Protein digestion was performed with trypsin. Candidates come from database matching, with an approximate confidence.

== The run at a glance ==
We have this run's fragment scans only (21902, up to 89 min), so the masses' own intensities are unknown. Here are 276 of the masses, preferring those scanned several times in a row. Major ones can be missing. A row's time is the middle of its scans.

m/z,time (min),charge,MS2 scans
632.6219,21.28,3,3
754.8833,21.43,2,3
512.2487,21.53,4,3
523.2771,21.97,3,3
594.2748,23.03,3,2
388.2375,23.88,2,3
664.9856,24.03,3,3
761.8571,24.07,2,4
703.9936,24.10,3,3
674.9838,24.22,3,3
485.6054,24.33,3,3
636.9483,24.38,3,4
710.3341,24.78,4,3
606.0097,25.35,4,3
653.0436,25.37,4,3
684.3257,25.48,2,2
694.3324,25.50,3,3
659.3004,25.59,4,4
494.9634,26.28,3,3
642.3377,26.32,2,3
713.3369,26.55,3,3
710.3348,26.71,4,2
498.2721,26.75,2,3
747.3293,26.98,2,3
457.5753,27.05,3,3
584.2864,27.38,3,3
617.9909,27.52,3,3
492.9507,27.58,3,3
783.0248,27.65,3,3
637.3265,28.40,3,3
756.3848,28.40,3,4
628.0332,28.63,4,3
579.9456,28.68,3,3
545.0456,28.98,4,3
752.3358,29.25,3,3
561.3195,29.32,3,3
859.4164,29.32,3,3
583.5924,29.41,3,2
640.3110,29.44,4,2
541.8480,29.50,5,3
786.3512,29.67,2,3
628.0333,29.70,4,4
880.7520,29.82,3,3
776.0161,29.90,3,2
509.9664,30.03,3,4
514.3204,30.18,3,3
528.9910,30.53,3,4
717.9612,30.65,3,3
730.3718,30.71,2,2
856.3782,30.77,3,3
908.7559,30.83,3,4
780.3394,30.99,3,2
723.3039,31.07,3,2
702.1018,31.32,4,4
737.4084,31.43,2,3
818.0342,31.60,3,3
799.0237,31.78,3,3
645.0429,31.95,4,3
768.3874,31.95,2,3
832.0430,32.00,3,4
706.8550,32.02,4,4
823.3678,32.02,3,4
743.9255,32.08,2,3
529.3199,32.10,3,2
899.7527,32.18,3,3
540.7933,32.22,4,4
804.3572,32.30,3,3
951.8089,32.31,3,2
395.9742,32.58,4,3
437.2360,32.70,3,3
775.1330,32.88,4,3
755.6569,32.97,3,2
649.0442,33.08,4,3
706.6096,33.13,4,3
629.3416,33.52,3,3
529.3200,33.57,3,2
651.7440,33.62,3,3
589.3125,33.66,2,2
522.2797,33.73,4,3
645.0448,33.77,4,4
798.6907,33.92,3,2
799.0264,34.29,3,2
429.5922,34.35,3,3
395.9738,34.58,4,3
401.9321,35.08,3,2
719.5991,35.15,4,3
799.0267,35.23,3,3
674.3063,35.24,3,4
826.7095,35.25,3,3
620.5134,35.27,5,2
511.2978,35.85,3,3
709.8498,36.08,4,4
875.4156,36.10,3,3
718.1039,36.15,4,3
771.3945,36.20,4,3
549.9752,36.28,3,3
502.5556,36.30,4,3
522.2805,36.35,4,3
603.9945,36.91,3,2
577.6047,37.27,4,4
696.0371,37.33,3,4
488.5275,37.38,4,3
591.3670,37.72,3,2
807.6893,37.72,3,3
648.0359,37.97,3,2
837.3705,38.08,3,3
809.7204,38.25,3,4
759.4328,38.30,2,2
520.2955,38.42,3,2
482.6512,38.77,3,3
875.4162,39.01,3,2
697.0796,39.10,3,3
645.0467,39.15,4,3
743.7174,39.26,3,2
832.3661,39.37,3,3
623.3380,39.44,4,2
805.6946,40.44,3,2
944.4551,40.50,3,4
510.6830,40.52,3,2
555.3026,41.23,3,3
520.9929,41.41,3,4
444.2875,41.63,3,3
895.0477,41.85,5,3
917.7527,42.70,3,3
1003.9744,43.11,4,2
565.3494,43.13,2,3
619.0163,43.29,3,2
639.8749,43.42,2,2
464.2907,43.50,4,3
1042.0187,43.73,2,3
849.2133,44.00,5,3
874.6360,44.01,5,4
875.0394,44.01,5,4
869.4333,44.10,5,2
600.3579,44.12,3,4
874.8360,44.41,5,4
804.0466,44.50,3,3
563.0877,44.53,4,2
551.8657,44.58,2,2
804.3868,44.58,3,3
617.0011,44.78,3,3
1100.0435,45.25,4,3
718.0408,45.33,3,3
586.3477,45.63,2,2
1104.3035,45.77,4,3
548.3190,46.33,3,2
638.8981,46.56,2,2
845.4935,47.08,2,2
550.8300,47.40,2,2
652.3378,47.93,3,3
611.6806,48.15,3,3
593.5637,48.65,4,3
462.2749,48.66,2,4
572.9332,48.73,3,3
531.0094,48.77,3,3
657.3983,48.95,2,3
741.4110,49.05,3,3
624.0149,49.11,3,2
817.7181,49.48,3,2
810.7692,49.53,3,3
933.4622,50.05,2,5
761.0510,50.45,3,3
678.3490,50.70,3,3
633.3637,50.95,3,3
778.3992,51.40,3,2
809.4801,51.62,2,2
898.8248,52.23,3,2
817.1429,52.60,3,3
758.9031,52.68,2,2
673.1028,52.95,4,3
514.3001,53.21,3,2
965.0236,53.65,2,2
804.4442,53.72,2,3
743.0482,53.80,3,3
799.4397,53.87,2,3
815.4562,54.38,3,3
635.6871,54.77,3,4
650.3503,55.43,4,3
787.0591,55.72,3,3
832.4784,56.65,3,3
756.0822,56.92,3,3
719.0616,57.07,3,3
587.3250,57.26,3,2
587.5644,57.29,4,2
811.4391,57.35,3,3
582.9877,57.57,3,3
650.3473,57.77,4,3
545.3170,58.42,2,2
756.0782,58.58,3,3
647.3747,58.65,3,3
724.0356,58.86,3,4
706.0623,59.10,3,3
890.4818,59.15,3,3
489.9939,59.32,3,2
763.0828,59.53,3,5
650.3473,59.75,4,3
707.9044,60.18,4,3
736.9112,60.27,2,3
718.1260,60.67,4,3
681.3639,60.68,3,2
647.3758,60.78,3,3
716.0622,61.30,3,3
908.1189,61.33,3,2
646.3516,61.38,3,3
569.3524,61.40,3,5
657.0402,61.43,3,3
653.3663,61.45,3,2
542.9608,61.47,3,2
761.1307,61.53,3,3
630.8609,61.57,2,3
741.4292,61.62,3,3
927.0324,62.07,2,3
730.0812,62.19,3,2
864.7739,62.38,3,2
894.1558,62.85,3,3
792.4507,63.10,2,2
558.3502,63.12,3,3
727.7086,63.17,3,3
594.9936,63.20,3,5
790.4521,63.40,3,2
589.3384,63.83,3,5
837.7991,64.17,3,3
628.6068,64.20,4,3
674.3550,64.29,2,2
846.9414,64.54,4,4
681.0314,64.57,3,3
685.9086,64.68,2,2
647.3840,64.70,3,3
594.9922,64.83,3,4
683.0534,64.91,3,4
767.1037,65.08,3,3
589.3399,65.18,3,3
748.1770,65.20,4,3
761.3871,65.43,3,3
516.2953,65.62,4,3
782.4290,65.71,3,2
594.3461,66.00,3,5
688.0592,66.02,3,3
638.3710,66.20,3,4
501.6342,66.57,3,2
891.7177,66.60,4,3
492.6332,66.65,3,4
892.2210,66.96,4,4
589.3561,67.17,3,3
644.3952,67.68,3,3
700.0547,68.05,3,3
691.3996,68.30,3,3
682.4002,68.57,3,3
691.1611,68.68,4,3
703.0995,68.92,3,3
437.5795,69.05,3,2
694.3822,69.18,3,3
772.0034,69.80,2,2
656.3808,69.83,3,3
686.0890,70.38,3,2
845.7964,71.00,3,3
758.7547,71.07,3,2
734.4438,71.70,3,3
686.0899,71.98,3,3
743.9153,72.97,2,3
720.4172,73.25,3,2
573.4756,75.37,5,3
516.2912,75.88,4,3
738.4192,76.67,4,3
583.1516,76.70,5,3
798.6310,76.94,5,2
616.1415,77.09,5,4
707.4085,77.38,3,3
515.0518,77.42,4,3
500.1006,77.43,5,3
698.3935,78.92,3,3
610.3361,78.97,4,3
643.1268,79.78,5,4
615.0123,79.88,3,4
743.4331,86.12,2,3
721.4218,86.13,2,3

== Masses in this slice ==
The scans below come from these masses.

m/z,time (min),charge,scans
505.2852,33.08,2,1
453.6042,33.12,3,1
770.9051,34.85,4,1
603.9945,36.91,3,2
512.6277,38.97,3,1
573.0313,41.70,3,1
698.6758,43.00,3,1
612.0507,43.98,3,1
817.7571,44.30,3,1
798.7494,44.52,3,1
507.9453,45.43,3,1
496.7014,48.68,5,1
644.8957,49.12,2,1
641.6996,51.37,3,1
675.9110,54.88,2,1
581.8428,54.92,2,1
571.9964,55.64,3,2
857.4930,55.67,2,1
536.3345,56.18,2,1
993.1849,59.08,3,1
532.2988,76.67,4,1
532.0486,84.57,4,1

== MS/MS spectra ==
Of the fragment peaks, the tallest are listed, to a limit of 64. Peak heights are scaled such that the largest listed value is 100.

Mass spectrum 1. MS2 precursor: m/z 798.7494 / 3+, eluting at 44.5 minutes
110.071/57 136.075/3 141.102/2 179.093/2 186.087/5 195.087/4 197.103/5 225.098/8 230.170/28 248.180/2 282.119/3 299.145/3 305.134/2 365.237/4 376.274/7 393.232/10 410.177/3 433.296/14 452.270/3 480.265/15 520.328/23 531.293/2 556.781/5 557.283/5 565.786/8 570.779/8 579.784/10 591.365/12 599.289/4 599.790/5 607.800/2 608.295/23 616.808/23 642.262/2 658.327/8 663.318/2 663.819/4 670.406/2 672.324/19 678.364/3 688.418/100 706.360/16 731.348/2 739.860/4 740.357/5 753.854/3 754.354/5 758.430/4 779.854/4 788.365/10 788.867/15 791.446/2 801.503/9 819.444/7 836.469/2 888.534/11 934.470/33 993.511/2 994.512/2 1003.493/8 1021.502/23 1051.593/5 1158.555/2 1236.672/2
Explained peaks: y1+ +K(+229.16) 376.27 | y2+ +G 433.30 | y3+ +S 520.33 | y4+ +A 591.37 | y5+ +P 688.42 | y6+ +L 801.50 | y7+ +S 888.53 | y8+ +Y 1051.59 | y10+ +GQ 1236.67 | b1+ +(+229.16)-Y 393.23 | b2+ +S 480.27 | b4+ +PE 706.36 | b5+ +L 819.44 | b6+ +D 934.47 | b7+ +S 1021.50 | b8+ +H 1158.56 | b8++ 579.78 | b9++ +G 608.30 | b10++ +Q 672.32 | b11++ +Y 753.85 | y5-H2O+ 670.41 | y11-H2O++ 678.36 | b7-H2O+ 1003.49 | b8-H2O++ 570.78 | b9-H2O++ 599.29 | b10-H2O++ 663.32 | b12-H2O++ 788.37 | a1+ 365.24 | a2+ 452.27 | a5+ 791.45 | a7+ 993.51 | int GQ 186.09 | int HG 195.09 | int SH-CO 197.10 | int SH 225.10 | int SHG 282.12 | int SHGQ 410.18 | H immonium 110.07 | Y immonium 136.08 | cleaved tag 230.17 | b9-H2O++ iso1 599.79 | b11++ iso1 754.35 | b12-H2O++ iso1 788.87 | a7+ iso1 994.51
Call: (+229.16)-YSPELDSHGQYSLPASGK(+229.16) - 99%

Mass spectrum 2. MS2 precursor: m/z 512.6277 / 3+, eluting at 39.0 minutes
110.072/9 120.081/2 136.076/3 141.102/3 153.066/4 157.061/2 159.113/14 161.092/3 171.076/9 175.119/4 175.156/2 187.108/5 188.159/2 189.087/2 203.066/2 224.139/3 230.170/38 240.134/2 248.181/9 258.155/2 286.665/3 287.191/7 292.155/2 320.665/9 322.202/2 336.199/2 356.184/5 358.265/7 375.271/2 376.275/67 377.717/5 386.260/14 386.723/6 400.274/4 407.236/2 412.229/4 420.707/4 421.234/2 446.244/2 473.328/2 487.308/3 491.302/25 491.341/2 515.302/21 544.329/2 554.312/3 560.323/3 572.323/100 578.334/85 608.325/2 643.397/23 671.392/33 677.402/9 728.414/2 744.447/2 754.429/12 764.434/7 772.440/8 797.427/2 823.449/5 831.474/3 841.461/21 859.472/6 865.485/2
Explained peaks: y1+ +K(+229.16) 376.28 | y2+ +D 491.30 | y3+ +S 578.33 | y4+ +V 677.40 | y5+ +S 764.43 | y6+ +T 865.49 | b1+ +(+229.16)-G 287.19 | b2+ +V 386.26 | b3+ +E 515.30 | b4+ +G 572.32 | b5+ +V 671.39 | b6+ +T 772.44 | b7+ +S 859.47 | y3-H2O+ 560.32 | b4-H2O+ 554.31 | b6-H2O+ 754.43 | b7-H2O+ 841.46 | a2+ 358.27 | a3+ 487.31 | a4+ 544.33 | a5+ 643.40 | a6+ 744.45 | a7+ 831.47 | int SV-CO 159.11 | int TS-CO 161.09 | int TS-H2O 171.08 | int SV 187.11 | int TS 189.09 | int SD 203.07 | cleaved tag 230.17
Call: (+229.16)-GVEGVTSVSDK(+229.16) - 99%

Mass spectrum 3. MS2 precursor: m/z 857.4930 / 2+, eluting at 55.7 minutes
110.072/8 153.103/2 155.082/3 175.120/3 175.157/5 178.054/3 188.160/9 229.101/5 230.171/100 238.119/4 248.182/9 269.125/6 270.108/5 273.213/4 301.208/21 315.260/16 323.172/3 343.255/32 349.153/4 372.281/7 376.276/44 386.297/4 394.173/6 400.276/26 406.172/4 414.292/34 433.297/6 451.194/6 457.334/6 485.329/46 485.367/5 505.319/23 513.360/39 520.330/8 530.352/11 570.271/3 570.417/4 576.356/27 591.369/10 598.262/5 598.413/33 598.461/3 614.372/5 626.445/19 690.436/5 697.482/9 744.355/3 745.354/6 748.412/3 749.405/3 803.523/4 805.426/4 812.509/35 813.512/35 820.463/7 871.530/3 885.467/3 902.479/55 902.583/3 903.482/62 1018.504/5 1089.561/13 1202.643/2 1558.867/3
Explained peaks: y1+ +K(+229.16) 376.28 | y2+ +E 505.32 | y3+ +A 576.36 | y5+ +GD 748.41 | y6+ +G 805.43 | y7+ +P 902.48 | b1+ +(+229.16)-L 343.26 | b2+ +A 414.29 | b3+ +A 485.33 | b4+ +L 598.41 | b5+ +V 697.48 | b6+ +D 812.51 | a1+ 315.26 | a2+ 386.30 | a3+ 457.33 | a4+ 570.42 | int PG 155.08 | int DPG 270.11 | cleaved tag 230.17 | b6+ iso1 813.51 | y7+ iso1 903.48
Call: (+229.16)-LAALVDPGGDAEK(+229.16) - 99%

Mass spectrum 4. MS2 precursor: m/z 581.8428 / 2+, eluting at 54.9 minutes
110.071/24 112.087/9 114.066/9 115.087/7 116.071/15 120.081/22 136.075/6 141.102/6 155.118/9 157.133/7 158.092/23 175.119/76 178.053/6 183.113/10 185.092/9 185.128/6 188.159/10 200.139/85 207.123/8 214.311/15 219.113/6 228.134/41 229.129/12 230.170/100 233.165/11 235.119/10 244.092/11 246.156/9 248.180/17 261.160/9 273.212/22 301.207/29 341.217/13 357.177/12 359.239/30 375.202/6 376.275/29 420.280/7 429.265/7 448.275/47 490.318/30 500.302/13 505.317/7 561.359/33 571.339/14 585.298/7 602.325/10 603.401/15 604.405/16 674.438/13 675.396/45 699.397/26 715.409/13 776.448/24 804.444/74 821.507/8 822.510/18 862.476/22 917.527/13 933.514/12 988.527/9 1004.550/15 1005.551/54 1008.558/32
Explained peaks: y1+ +R 175.12 | y2+ +A 246.16 | y3+ +L 359.24 | y5+ +NE 602.33 | y6+ +L 715.41 | y7+ +F 862.48 | b1+ +(+229.16)-A 301.21 | b2+ +F 448.28 | b3+ +L 561.36 | b4+ +N 675.40 | b5+ +E 804.44 | b6+ +L 917.53 | y1-NH3+ 158.09 | y2-NH3+ 229.13 | y5-NH3+ 585.30 | a1+ 273.21 | a2+ 420.28 | a5+ 776.45 | int LNE 357.18 | int FLN 375.20 | R-NH3 immonium 112.09 | F immonium 120.08 | cleaved tag 230.17
Call: (+229.16)-AFLNELAR - 99%

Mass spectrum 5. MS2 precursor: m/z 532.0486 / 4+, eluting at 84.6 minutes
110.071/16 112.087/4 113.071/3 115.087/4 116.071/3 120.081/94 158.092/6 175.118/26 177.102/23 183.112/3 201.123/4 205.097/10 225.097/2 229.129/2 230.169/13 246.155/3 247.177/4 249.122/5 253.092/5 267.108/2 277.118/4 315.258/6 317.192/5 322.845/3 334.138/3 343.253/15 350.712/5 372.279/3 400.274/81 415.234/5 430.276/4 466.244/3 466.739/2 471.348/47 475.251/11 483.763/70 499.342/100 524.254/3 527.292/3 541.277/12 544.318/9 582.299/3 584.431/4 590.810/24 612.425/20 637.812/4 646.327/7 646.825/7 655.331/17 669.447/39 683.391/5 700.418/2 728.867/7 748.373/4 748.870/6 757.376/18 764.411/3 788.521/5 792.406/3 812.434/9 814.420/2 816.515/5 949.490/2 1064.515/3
Explained peaks: y1+ +R 175.12 | y2+ +A 246.16 | y3+ +A 317.19 | y4+ +L 430.28 | y5+ +N 544.32 | y6+ +R 700.42 | y6++ 350.71 | y7++ +E 415.23 | y8++ +H 483.76 | y8+++ 322.85 | y9++ +D 541.28 | y10++ +V 590.81 | y11++ +E 655.33 | y12++ +F 728.87 | y13++ +G 757.38 | b1+ +(+229.16)-L 343.25 | b2+ +G 400.27 | b3+ +V 499.34 | b4+ +L 612.43 | b5+ +G 669.45 | b6+ +F 816.52 | y1-NH3+ 158.09 | y2-NH3+ 229.13 | y5-NH3+ 527.29 | y6-NH3+ 683.39 | y7-NH3+ 812.43 | y8-NH3+ 949.49 | y8-NH3++ 475.25 | y9-NH3+ 1064.52 | y10-NH3++ 582.30 | y11-H2O++ 646.33 | y13-H2O++ 748.37 | y13-NH3++ 748.87 | a1+ 315.26 | a2+ 372.28 | a3+ 471.35 | a4+ 584.43 | a6+ 788.52 | int GF-CO 177.10 | int GF 205.10 | int DH-CO 225.10 | int FE-CO 249.12 | int DH 253.09 | int HE 267.11 | int FE 277.12 | int GFE 334.14 | H immonium 110.07 | R-NH3 immonium 112.09 | F immonium 120.08 | cleaved tag 230.17 | y11-H2O++ iso1 646.83
Call: (+229.16)-LGVLGFEVDHERNLAAR - 99%

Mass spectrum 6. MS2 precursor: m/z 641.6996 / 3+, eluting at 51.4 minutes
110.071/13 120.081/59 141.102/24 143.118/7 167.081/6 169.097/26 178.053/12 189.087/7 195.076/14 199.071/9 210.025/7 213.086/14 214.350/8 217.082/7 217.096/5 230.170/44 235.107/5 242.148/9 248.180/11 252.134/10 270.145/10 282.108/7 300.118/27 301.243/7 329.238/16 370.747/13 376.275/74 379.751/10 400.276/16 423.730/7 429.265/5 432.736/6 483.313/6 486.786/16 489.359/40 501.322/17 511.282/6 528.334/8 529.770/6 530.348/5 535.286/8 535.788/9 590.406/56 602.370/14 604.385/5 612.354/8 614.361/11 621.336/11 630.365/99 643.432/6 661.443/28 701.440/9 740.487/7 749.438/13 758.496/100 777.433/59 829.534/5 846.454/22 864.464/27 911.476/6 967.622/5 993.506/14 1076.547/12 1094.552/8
Explained peaks: y1+ +K(+229.16) 376.28 | y2+ +L 489.36 | y3+ +T 590.41 | y4+ +A 661.44 | y5+ +P 758.50 | y5++ 379.75 | y6+ +A 829.53 | b1+ +(+229.16)-V 329.24 | b2+ +A 400.28 | b3+ +T 501.32 | b4+ +E 630.37 | b5+ +F 777.43 | b6+ +S 864.46 | b7+ +E 993.51 | b8+ +T 1094.55 | y4-H2O+ 643.43 | y5-H2O+ 740.49 | y5-H2O++ 370.75 | b3-H2O+ 483.31 | b4-H2O+ 612.35 | b6-H2O+ 846.45 | b8-H2O+ 1076.55 | a1+ 301.24 | a4+ 602.37 | a5+ 749.44 | int AP-CO 141.10 | int AP 169.10 | int SE-CO 189.09 | int SE-H2O 199.07 | int SE 217.08 | int FS-H2O 217.10 | int FS 235.11 | int TAP-H2O 252.13 | int TAP 270.15 | F immonium 120.08 | cleaved tag 230.17
Call: (+229.16)-VATEFSETAPATLK(+229.16) - 99%

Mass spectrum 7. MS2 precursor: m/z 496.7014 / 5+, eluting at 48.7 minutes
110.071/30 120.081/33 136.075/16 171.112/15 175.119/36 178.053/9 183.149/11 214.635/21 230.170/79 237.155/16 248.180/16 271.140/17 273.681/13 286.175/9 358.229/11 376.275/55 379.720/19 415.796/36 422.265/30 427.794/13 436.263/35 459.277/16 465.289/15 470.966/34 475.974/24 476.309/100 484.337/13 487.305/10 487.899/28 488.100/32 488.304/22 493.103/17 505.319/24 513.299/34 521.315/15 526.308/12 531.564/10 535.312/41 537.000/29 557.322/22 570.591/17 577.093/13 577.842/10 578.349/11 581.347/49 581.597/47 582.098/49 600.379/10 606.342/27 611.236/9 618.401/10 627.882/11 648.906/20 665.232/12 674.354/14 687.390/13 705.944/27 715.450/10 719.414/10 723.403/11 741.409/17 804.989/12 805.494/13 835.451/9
Explained peaks: no assignments
Call: no peptide assigned

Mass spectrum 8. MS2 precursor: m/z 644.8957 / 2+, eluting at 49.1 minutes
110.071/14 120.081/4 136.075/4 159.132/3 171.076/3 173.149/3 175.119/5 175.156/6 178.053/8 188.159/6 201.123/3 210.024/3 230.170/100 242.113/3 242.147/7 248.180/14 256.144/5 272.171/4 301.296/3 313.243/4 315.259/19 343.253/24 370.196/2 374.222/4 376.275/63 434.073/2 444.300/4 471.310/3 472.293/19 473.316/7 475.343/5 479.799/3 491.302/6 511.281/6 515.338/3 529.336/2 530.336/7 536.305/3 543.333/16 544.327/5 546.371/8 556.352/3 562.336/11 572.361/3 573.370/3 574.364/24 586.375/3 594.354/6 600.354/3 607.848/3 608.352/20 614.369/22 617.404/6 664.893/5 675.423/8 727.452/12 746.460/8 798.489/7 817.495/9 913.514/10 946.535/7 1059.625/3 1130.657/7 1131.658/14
Explained peaks: y1+ +K(+229.16) 376.28 | y2+ +D 491.30 | y3+ +A 562.34 | y4+ +L 675.42 | y5+ +A 746.46 | y6+ +A 817.50 | y7+ +E 946.54 | b1+ +(+229.16)-I 343.25 | b2+ +E 472.29 | b3+ +A 543.33 | b4+ +A 614.37 | b5+ +L 727.45 | b6+ +A 798.49 | b7+ +D 913.51 | y3-H2O+ 544.33 | a1+ 315.26 | a2+ 444.30 | a3+ 515.34 | a4+ 586.38 | cleaved tag 230.17
Call: (+229.16)-IEAALADK(+229.16) - 99%

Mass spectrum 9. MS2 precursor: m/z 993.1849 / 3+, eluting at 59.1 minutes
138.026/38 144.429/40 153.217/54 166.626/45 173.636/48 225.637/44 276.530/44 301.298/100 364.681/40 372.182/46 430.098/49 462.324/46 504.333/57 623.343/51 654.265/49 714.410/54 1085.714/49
Explained peaks: no assignments
Call: no confident match

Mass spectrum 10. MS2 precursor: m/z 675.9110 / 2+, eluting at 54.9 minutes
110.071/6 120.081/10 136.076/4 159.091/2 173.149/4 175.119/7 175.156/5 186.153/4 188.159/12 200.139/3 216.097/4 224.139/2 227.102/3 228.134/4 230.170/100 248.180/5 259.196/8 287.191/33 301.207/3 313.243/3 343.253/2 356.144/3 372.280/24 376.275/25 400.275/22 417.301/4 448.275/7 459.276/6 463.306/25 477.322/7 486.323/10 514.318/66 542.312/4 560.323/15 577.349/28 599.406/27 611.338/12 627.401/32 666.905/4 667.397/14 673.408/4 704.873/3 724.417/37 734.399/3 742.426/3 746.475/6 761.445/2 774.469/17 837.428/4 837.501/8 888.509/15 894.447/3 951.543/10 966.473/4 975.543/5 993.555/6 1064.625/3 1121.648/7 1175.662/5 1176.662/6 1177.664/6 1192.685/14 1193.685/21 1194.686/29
Explained peaks: y1+ +K(+229.16) 376.28 | y2+ +S 463.31 | y3+ +N 577.35 | y4+ +F 724.42 | y5+ +I 837.50 | y6+ +N 951.54 | y7+ +L 1064.63 | b1+ +(+229.16)-G 287.19 | b2+ +L 400.28 | b3+ +N 514.32 | b4+ +I 627.40 | b5+ +F 774.47 | b6+ +N 888.51 | b7+ +S 975.54 | y3-NH3+ 560.32 | a1+ 259.20 | a2+ 372.28 | a3+ 486.32 | a4+ 599.41 | a5+ 746.48 | p-H2O++ 666.91 | p-NH3++ 667.40 | int LN-CO 200.14 | int LN 228.13 | F immonium 120.08 | cleaved tag 230.17
Call: (+229.16)-GLNIFNSK(+229.16) - 99%

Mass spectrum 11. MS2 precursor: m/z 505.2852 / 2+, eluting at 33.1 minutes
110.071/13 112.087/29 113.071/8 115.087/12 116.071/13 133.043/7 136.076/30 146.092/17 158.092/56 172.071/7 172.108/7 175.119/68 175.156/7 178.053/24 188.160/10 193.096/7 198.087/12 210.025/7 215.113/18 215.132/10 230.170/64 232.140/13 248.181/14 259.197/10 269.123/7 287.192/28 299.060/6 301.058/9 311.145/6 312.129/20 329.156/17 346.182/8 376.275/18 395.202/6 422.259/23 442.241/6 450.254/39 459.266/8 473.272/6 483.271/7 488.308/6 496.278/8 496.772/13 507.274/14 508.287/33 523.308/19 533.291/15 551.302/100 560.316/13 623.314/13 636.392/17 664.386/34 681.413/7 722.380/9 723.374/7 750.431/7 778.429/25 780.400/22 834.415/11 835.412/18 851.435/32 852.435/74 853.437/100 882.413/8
Explained peaks: y1+ +R 175.12 | y2+ +G 232.14 | y3+ +N 346.18 | y4+ +L 459.27 | y5+ +T 560.32 | y6+ +Y 723.37 | b1+ +(+229.16)-G 287.19 | b2+ +Y 450.25 | b3+ +T 551.30 | b4+ +L 664.39 | b5+ +N 778.43 | y1-NH3+ 158.09 | y2-NH3+ 215.11 | y3-NH3+ 329.16 | y4-NH3+ 442.24 | b3-H2O+ 533.29 | a1+ 259.20 | a2+ 422.26 | a3+ 523.31 | a4+ 636.39 | a5+ 750.43 | p-H2O++ 496.28 | p-NH3++ 496.77 | int NG 172.07 | R-NH3 immonium 112.09 | Y immonium 136.08 | cleaved tag 230.17
Call: (+229.16)-GYTLNGR - 99%

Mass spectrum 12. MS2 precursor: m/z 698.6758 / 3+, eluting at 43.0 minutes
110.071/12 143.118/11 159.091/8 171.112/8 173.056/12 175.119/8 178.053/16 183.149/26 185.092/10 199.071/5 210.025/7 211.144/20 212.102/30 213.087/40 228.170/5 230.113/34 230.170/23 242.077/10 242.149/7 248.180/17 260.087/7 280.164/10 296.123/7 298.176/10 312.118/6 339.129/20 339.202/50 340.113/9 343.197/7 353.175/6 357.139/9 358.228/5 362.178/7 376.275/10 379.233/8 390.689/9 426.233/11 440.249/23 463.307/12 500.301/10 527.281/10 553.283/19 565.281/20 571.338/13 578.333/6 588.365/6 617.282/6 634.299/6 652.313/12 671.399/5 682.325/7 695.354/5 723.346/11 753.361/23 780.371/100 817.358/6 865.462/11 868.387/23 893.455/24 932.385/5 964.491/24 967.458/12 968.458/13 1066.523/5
Explained peaks: y1+ +R 175.12 | y3++ +M(+15.99)T 212.10 | y5+ +GH 617.28 | y7+ +AE 817.36 | y8+ +D 932.39 | b3+ +(+229.16)-GYD 565.28 | b4+ +S 652.31 | b5+ +A 723.35 | b6+ +G 780.37 | b7+ +L 893.46 | b8+ +A 964.49 | y5-CH4SO+ 553.28 | y6-CH4SO+ 682.33 | y7-CH4SO+ 753.36 | y8-CH4SO+ 868.39 | y9-CH4SO+ 967.46 | y10-CH4SO+ 1066.52 | b4-H2O+ 634.30 | a5+ 695.35 | a7+ 865.46 | int AGL 242.15 | H immonium 110.07 | cleaved tag 230.17 | y9-CH4SO+ iso1 968.46
Call: (+229.16)-GYDSAGLAVVDAEGHM(+15.99)TR - 99%

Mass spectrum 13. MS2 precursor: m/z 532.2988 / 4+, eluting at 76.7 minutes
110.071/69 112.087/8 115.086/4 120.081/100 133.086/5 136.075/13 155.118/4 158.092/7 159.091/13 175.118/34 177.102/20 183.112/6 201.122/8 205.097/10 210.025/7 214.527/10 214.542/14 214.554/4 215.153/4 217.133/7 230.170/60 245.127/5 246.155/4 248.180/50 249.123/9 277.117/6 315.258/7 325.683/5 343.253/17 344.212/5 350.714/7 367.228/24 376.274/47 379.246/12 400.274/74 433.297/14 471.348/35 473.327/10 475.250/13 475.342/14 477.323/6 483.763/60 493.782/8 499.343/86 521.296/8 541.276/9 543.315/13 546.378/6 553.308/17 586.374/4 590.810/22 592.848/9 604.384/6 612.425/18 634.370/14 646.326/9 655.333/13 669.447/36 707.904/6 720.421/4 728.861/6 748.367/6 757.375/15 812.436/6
Explained peaks: y1+ +R 175.12 | y2+ +A 246.16 | y6++ 350.71 | y8++ +HE 483.76 | y9++ +D 541.28 | y10++ +V 590.81 | y11++ +E 655.33 | y12++ +F 728.86 | y13++ +G 757.38 | b1+ +(+229.16)-L 343.25 | b2+ +G 400.27 | b3+ +V 499.34 | b4+ +L 612.43 | b5+ +G 669.45 | y1-NH3+ 158.09 | y7-NH3+ 812.44 | y8-NH3++ 475.25 | y11-H2O++ 646.33 | y13-H2O++ 748.37 | a1+ 315.26 | a3+ 471.35 | int GF-CO 177.10 | int GF 205.10 | int FE-CO 249.12 | int FE 277.12 | H immonium 110.07 | R-NH3 immonium 112.09 | F immonium 120.08 | cleaved tag 230.17
Call: (+229.16)-LGVLGFEVDHERNLAAR picked at isotope +1 - 99%

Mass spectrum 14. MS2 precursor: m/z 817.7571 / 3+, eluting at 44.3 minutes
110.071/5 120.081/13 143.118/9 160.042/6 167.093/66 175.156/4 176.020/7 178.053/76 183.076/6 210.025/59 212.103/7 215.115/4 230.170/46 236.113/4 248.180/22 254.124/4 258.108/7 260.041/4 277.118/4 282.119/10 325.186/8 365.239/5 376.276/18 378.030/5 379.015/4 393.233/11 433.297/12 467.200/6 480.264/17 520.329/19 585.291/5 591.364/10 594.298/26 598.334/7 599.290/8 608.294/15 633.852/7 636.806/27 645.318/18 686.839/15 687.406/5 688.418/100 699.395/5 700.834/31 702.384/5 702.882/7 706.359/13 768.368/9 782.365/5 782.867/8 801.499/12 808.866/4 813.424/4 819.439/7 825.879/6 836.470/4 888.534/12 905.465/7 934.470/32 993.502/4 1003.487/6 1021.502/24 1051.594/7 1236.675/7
Compared with scan 1, the neutral mass is about 57.02 Da heavier. The peaks in common include that scan's y2+, y3+, y4+, y5+, y6+, y7+, y8+ and y10+. Moved by the same mass, divided by the ion's charge: that scan's b8++ to 608.29, b9++ to 636.81, b10++ to 700.83, b11++ to 782.37.
Explained peaks: y1+ +K(+229.16) 376.28 | y2+ +G 433.30 | y3+ +S 520.33 | y4+ +A 591.36 | y5+ +P 688.42 | y6+ +L 801.50 | y7+ +S 888.53 | y8+ +Y 1051.59 | y10+ +GQ 1236.68 | b1+ +(+229.16)-Y 393.23 | b2+ +S 480.26 | b4+ +PE 706.36 | b5+ +L 819.44 | b6+ +D 934.47 | b7+ +S 1021.50 | b8++ +H(+57.02) 608.29 | b9++ +G 636.81 | b10++ +Q 700.83 | b11++ +Y 782.37 | b12++ +S 825.88 | b7-H2O+ 1003.49 | b8-H2O++ 599.29 | a1+ 365.24 | a7+ 993.50 | int SH(+57.02)-CO 254.12 | int SH(+57.02) 282.12 | int SH(+57.02)GQ 467.20 | H immonium 110.07 | cleaved tag 230.17 | b11++ iso1 782.87
Call: (+229.16)-YSPELDSH(+57.02)GQYSLPASGK(+229.16) - 75%

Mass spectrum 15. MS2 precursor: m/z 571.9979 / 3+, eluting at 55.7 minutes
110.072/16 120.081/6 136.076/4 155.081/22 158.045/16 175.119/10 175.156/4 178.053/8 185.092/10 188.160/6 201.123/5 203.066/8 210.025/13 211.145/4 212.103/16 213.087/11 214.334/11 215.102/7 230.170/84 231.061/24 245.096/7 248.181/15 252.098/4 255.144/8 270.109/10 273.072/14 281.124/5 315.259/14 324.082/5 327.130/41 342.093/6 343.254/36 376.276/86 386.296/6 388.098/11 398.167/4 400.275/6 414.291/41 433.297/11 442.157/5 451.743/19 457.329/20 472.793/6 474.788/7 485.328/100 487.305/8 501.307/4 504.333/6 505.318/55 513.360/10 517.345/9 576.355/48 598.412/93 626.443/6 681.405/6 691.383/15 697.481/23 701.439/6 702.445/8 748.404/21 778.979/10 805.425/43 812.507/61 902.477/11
Same neutral mass as scan 3, in a different charge state and at about the same time. Shared peaks include that scan's b5+, b6+, y1+, y2+, y3+, y5+, y6+ and y7+.
Explained peaks: y1+ +K(+229.16) 376.28 | y2+ +E 505.32 | y3+ +A 576.36 | y4+ +D 691.38 | y5+ +G 748.40 | y6+ +G 805.43 | y7+ +P 902.48 | y7++ 451.74 | b1+ +(+229.16)-L 343.25 | b2+ +A 414.29 | b3+ +A 485.33 | b4+ +L 598.41 | b5+ +V 697.48 | b6+ +D 812.51 | y2-H2O+ 487.31 | a1+ 315.26 | a2+ 386.30 | a3+ 457.33 | int PG 155.08 | int DP-CO 185.09 | int PGG 212.10 | int DP 213.09 | int VD 215.10 | int DPG 270.11 | int DPGG 327.13 | int PGGDA 398.17 | cleaved tag 230.17
Call: (+229.16)-LAALVDPGGDAEK(+229.16) - 99%

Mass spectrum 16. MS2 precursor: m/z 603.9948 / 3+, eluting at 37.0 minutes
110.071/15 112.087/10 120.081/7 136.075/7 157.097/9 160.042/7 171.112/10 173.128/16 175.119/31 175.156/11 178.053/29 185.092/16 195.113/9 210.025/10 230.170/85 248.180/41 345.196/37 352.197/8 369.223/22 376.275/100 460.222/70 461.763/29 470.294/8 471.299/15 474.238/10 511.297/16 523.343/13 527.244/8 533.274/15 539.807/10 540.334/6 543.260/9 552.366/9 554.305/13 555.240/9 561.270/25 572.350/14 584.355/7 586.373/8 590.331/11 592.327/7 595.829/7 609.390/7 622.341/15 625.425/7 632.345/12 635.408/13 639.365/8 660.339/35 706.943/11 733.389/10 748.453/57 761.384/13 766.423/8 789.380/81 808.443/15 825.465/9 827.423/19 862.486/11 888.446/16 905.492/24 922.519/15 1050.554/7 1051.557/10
Explained peaks: y1+ +R 175.12 | y3+ +PP 369.22 | y6+ +GGR 639.37 | y8+ +SV 825.47 | y9+ +P 922.52 | y9++ 461.76 | y10++ +V 511.30 | y14++ 733.39 | b1+ +(+229.16)-D 345.20 | b2+ +E 474.24 | b3+ +S 561.27 | b4+ +V 660.34 | b5+ +E 789.38 | b6+ +V 888.45 | y3-NH3+ 352.20 | y6-NH3+ 622.34 | y8-NH3+ 808.44 | y9-NH3+ 905.49 | b3-H2O+ 543.26 | b13-NH3++ 761.38 | a3+ 533.27 | a4+ 632.35 | int PSVGGR 554.31 | R-NH3 immonium 112.09 | cleaved tag 230.17
Call: (+229.16)-DESVEVPSVGGRPPR - 99%

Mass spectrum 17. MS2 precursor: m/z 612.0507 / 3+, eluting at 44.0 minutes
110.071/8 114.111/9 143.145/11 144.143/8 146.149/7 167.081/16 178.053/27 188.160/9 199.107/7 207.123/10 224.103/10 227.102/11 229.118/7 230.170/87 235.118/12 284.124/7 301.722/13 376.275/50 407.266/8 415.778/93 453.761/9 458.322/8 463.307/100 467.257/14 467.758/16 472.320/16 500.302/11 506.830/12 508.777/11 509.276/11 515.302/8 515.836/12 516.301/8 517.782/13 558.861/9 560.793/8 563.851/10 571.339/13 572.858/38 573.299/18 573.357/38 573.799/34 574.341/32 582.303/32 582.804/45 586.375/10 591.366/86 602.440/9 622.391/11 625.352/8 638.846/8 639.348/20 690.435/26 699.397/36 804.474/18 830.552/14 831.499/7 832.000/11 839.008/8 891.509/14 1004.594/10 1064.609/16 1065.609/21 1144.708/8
Explained peaks: no assignments
Call: no reliable match

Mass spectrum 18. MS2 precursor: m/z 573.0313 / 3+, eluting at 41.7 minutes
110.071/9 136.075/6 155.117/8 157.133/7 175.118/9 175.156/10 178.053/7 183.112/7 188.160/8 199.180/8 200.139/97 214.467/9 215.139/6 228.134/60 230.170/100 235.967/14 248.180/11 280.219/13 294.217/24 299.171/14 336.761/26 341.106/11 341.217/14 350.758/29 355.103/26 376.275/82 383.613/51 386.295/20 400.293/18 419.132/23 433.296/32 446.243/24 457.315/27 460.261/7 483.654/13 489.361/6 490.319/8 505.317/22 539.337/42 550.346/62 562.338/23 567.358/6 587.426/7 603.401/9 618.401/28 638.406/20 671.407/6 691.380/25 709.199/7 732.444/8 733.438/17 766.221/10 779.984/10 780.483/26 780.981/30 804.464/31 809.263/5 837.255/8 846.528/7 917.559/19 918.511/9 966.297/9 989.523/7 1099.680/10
Explained peaks: y1+ +K(+229.16) 376.28 | y2+ +E 505.32 | y3+ +I 618.40 | y5+ +AD 804.46 | y6+ +N 918.51 | b1+ +(+229.16)-K(+229.16) 587.43 | b1++ 294.22 | b2++ +L 350.76 | b3++ +V 400.29 | b4++ +N 457.32 | b6+ +AD 1099.68 | b6++ 550.35 | b8++ +IE 671.41 | p-NH3+++ 567.36 | cleaved tag 230.17
Call: (+229.16)-K(+229.16)LVNADIEK(+229.16) - 99%

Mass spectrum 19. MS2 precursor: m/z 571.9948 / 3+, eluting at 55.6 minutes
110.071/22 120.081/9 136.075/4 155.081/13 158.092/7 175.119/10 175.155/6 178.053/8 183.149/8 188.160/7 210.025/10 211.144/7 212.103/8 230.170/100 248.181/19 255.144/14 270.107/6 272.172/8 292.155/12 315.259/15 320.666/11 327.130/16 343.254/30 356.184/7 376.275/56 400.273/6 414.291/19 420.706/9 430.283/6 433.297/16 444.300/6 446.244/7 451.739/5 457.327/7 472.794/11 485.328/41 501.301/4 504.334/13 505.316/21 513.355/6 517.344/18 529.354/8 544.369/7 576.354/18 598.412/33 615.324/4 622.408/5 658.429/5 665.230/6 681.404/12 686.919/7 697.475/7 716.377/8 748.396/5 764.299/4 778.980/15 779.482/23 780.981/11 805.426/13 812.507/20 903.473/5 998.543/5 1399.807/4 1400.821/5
Same neutral mass as scan 3, at another charge and at about the same time. The peaks in common include scan 3's b4+, b5+, b6+, y1+, y2+, y3+, y5+ and y6+.
Explained peaks: y1+ +K(+229.16) 376.28 | y2+ +E 505.32 | y3+ +A 576.35 | y5+ +GD 748.40 | y6+ +G 805.43 | y7++ +P 451.74 | b1+ +(+229.16)-L 343.25 | b2+ +A 414.29 | b3+ +A 485.33 | b4+ +L 598.41 | b5+ +V 697.48 | b6+ +D 812.51 | a1+ 315.26 | int PGG 212.10 | int DPG 270.11 | int DPGG 327.13 | cleaved tag 230.17
Call: (+229.16)-LAALVDPGGDAEK(+229.16) - 90%

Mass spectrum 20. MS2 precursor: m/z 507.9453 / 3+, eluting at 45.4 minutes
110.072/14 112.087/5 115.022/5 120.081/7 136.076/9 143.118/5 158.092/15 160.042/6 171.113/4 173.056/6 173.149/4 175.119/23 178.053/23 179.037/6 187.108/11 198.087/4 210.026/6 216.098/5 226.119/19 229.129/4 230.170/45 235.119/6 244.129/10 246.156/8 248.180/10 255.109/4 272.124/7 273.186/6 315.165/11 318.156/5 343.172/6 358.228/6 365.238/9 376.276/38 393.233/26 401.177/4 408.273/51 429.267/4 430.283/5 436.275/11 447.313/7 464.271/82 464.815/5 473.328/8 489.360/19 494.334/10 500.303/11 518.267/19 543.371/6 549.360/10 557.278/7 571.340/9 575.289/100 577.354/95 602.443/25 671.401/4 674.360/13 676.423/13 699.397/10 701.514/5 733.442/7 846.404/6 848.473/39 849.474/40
Explained peaks: y1+ +R 175.12 | y2+ +A 246.16 | y5+ +GTN 518.27 | y6+ +G 575.29 | y7+ +V 674.36 | y9+ +GD 846.40 | b1+ +(+229.16)-Y 393.23 | b2+ +A 464.27 | b3+ +L 577.35 | b4+ +V 676.42 | b5+ +G 733.44 | b6+ +D 848.47 | y1-NH3+ 158.09 | y2-NH3+ 229.13 | y3-NH3+ 343.17 | y6-H2O+ 557.28 | a1+ 365.24 | a2+ 436.28 | a3+ 549.36 | int GD 173.06 | int TN-H2O 198.09 | int TN 216.10 | int VGD 272.12 | int VGGT 315.17 | R-NH3 immonium 112.09 | Y immonium 136.08 | cleaved tag 230.17 | b6+ iso1 849.47
Call: (+229.16)-YALVGDVGGTNAR - 99%

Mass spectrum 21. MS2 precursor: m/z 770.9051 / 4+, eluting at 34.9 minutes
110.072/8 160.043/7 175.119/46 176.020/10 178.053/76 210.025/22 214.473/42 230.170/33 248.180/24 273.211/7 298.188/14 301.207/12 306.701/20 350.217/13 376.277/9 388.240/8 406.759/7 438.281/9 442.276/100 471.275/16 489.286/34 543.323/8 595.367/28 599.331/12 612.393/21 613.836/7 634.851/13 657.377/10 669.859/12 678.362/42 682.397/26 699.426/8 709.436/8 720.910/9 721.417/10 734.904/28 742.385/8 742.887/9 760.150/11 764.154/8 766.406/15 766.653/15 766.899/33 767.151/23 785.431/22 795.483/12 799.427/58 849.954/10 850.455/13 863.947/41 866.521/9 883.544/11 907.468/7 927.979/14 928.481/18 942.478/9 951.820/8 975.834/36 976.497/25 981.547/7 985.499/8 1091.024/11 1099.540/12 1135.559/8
Explained peaks: y1+ +R 175.12 | y5+ 612.39 | y5++ 306.70 | y6+ +S 699.43 | y6++ 350.22 | y7++ +L 406.76 | y8+ +A 883.54 | y8++ 442.28 | y11++ +NND 613.84 | y13++ +EQ 742.39 | y17++ 942.48 | b1+ +(+229.16)-A 301.21 | b2+ +S 388.24 | b3+ +T 489.29 | b5+ +PA 657.38 | b6+ +Q 785.43 | b7++ +R 471.28 | b9++ +QQ 599.33 | b10++ +A 634.85 | b11++ +S 678.36 | b12++ +L 734.90 | b13++ +E 799.43 | b14++ +E 863.95 | b15++ +Q 927.98 | b18++ +NND 1099.54 | y5-NH3+ 595.37 | y5-NH3++ 298.19 | y6-NH3+ 682.40 | y7-NH3+ 795.48 | y8-NH3+ 866.52 | y9-NH3+ 981.55 | b11-NH3++ 669.86 | b16-NH3++ 976.50 | b18-NH3++ 1091.02 | a1+ 273.21 | p-H2O++++ 766.41 | p-NH3++++ 766.65 | int PAIR 438.28 | cleaved tag 230.17 | y13++ iso1 742.89 | p-NH3++++ iso1 766.90 | p-NH3++++ iso2 767.15 | b15++ iso1 928.48
Call: (+229.16)-ASTPAQRQQASLEEQNNDALSPAIRR - 99%

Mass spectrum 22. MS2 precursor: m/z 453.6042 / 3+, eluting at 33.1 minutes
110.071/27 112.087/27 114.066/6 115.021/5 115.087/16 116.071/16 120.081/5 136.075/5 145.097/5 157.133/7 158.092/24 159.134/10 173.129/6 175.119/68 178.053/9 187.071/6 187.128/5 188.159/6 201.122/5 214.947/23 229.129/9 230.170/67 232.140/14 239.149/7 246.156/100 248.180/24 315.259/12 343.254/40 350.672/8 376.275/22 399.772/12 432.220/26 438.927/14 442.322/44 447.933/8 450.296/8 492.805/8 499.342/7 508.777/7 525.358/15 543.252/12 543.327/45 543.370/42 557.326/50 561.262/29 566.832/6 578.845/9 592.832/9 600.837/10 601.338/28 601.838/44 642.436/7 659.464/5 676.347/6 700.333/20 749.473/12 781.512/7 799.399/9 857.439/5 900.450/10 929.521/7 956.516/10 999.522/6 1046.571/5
Explained peaks: y1+ +R 175.12 | y2+ +A 246.16 | y4+ +GE 432.22 | y5+ +E 561.26 | y9++ 508.78 | b1+ +(+229.16)-L 343.25 | b2+ +V 442.32 | b3+ +T 543.37 | b4+ +V 642.44 | b5++ +R 399.77 | b7++ +EG 492.81 | b8++ +E 557.33 | y1-NH3+ 158.09 | y2-NH3+ 229.13 | y5-H2O+ 543.25 | y6-NH3+ 700.33 | y6-NH3++ 350.67 | y7-NH3+ 799.40 | y8-NH3+ 900.45 | y9-NH3+ 999.52 | b3-H2O+ 525.36 | b5-NH3+ 781.51 | a1+ 315.26 | int VT-CO 173.13 | int EG 187.07 | int VT 201.12 | R-NH3 immonium 112.09 | cleaved tag 230.17
Call: (+229.16)-LVTVREGEAR - 99%

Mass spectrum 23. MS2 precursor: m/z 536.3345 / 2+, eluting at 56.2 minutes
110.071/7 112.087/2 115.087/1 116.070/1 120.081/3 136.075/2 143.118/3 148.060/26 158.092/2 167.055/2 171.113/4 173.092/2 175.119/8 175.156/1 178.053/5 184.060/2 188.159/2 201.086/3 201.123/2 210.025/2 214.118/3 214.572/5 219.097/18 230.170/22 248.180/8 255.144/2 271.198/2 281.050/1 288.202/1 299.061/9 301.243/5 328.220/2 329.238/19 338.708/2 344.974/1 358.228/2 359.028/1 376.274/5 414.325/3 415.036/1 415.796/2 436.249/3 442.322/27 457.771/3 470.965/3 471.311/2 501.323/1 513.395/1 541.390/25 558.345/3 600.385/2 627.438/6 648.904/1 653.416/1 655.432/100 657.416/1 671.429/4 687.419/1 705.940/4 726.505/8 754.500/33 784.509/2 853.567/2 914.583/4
Explained peaks: y1+ +E 148.06 | y2+ +A 219.10 | b1+ +(+229.16)-V 329.24 | b2+ +I 442.32 | b3+ +V 541.39 | b4+ +N 655.43 | b5+ +V 754.50 | b6+ +V 853.57 | y2-H2O+ 201.09 | a1+ 301.24 | a2+ 414.33 | a3+ 513.40 | a4+ 627.44 | a5+ 726.51 | int VA-CO 143.12 | int VA 171.11 | int VN 214.12 | cleaved tag 230.17
Call: (+229.16)-VIVNVVAE - 98%

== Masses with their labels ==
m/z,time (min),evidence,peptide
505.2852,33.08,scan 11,(+229.16)-GYTLNGR
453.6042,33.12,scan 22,(+229.16)-LVTVREGEAR
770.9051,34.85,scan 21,(+229.16)-ASTPAQRQQASLEEQNNDALSPAIRR
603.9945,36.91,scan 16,(+229.16)-DESVEVPSVGGRPPR
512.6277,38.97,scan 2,(+229.16)-GVEGVTSVSDK(+229.16)
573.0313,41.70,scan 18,(+229.16)-K(+229.16)LVNADIEK(+229.16)
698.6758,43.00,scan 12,(+229.16)-GYDSAGLAVVDAEGHM(+15.99)TR
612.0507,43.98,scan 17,unknown
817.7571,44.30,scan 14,(+229.16)-YSPELDSH(+57.02)GQYSLPASGK(+229.16) (uncertain)
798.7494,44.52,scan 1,(+229.16)-YSPELDSHGQYSLPASGK(+229.16)
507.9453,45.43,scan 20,(+229.16)-YALVGDVGGTNAR
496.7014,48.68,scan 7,unknown
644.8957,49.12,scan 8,(+229.16)-IEAALADK(+229.16)
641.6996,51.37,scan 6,(+229.16)-VATEFSETAPATLK(+229.16)
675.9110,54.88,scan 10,(+229.16)-GLNIFNSK(+229.16)
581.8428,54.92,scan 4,(+229.16)-AFLNELAR
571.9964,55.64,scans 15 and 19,(+229.16)-LAALVDPGGDAEK(+229.16)
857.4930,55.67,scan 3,(+229.16)-LAALVDPGGDAEK(+229.16)
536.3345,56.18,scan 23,(+229.16)-VIVNVVAE
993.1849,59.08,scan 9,unknown
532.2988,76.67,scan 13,(+229.16)-LGVLGFEVDHERNLAAR picked at isotope +1
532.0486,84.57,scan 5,(+229.16)-LGVLGFEVDHERNLAAR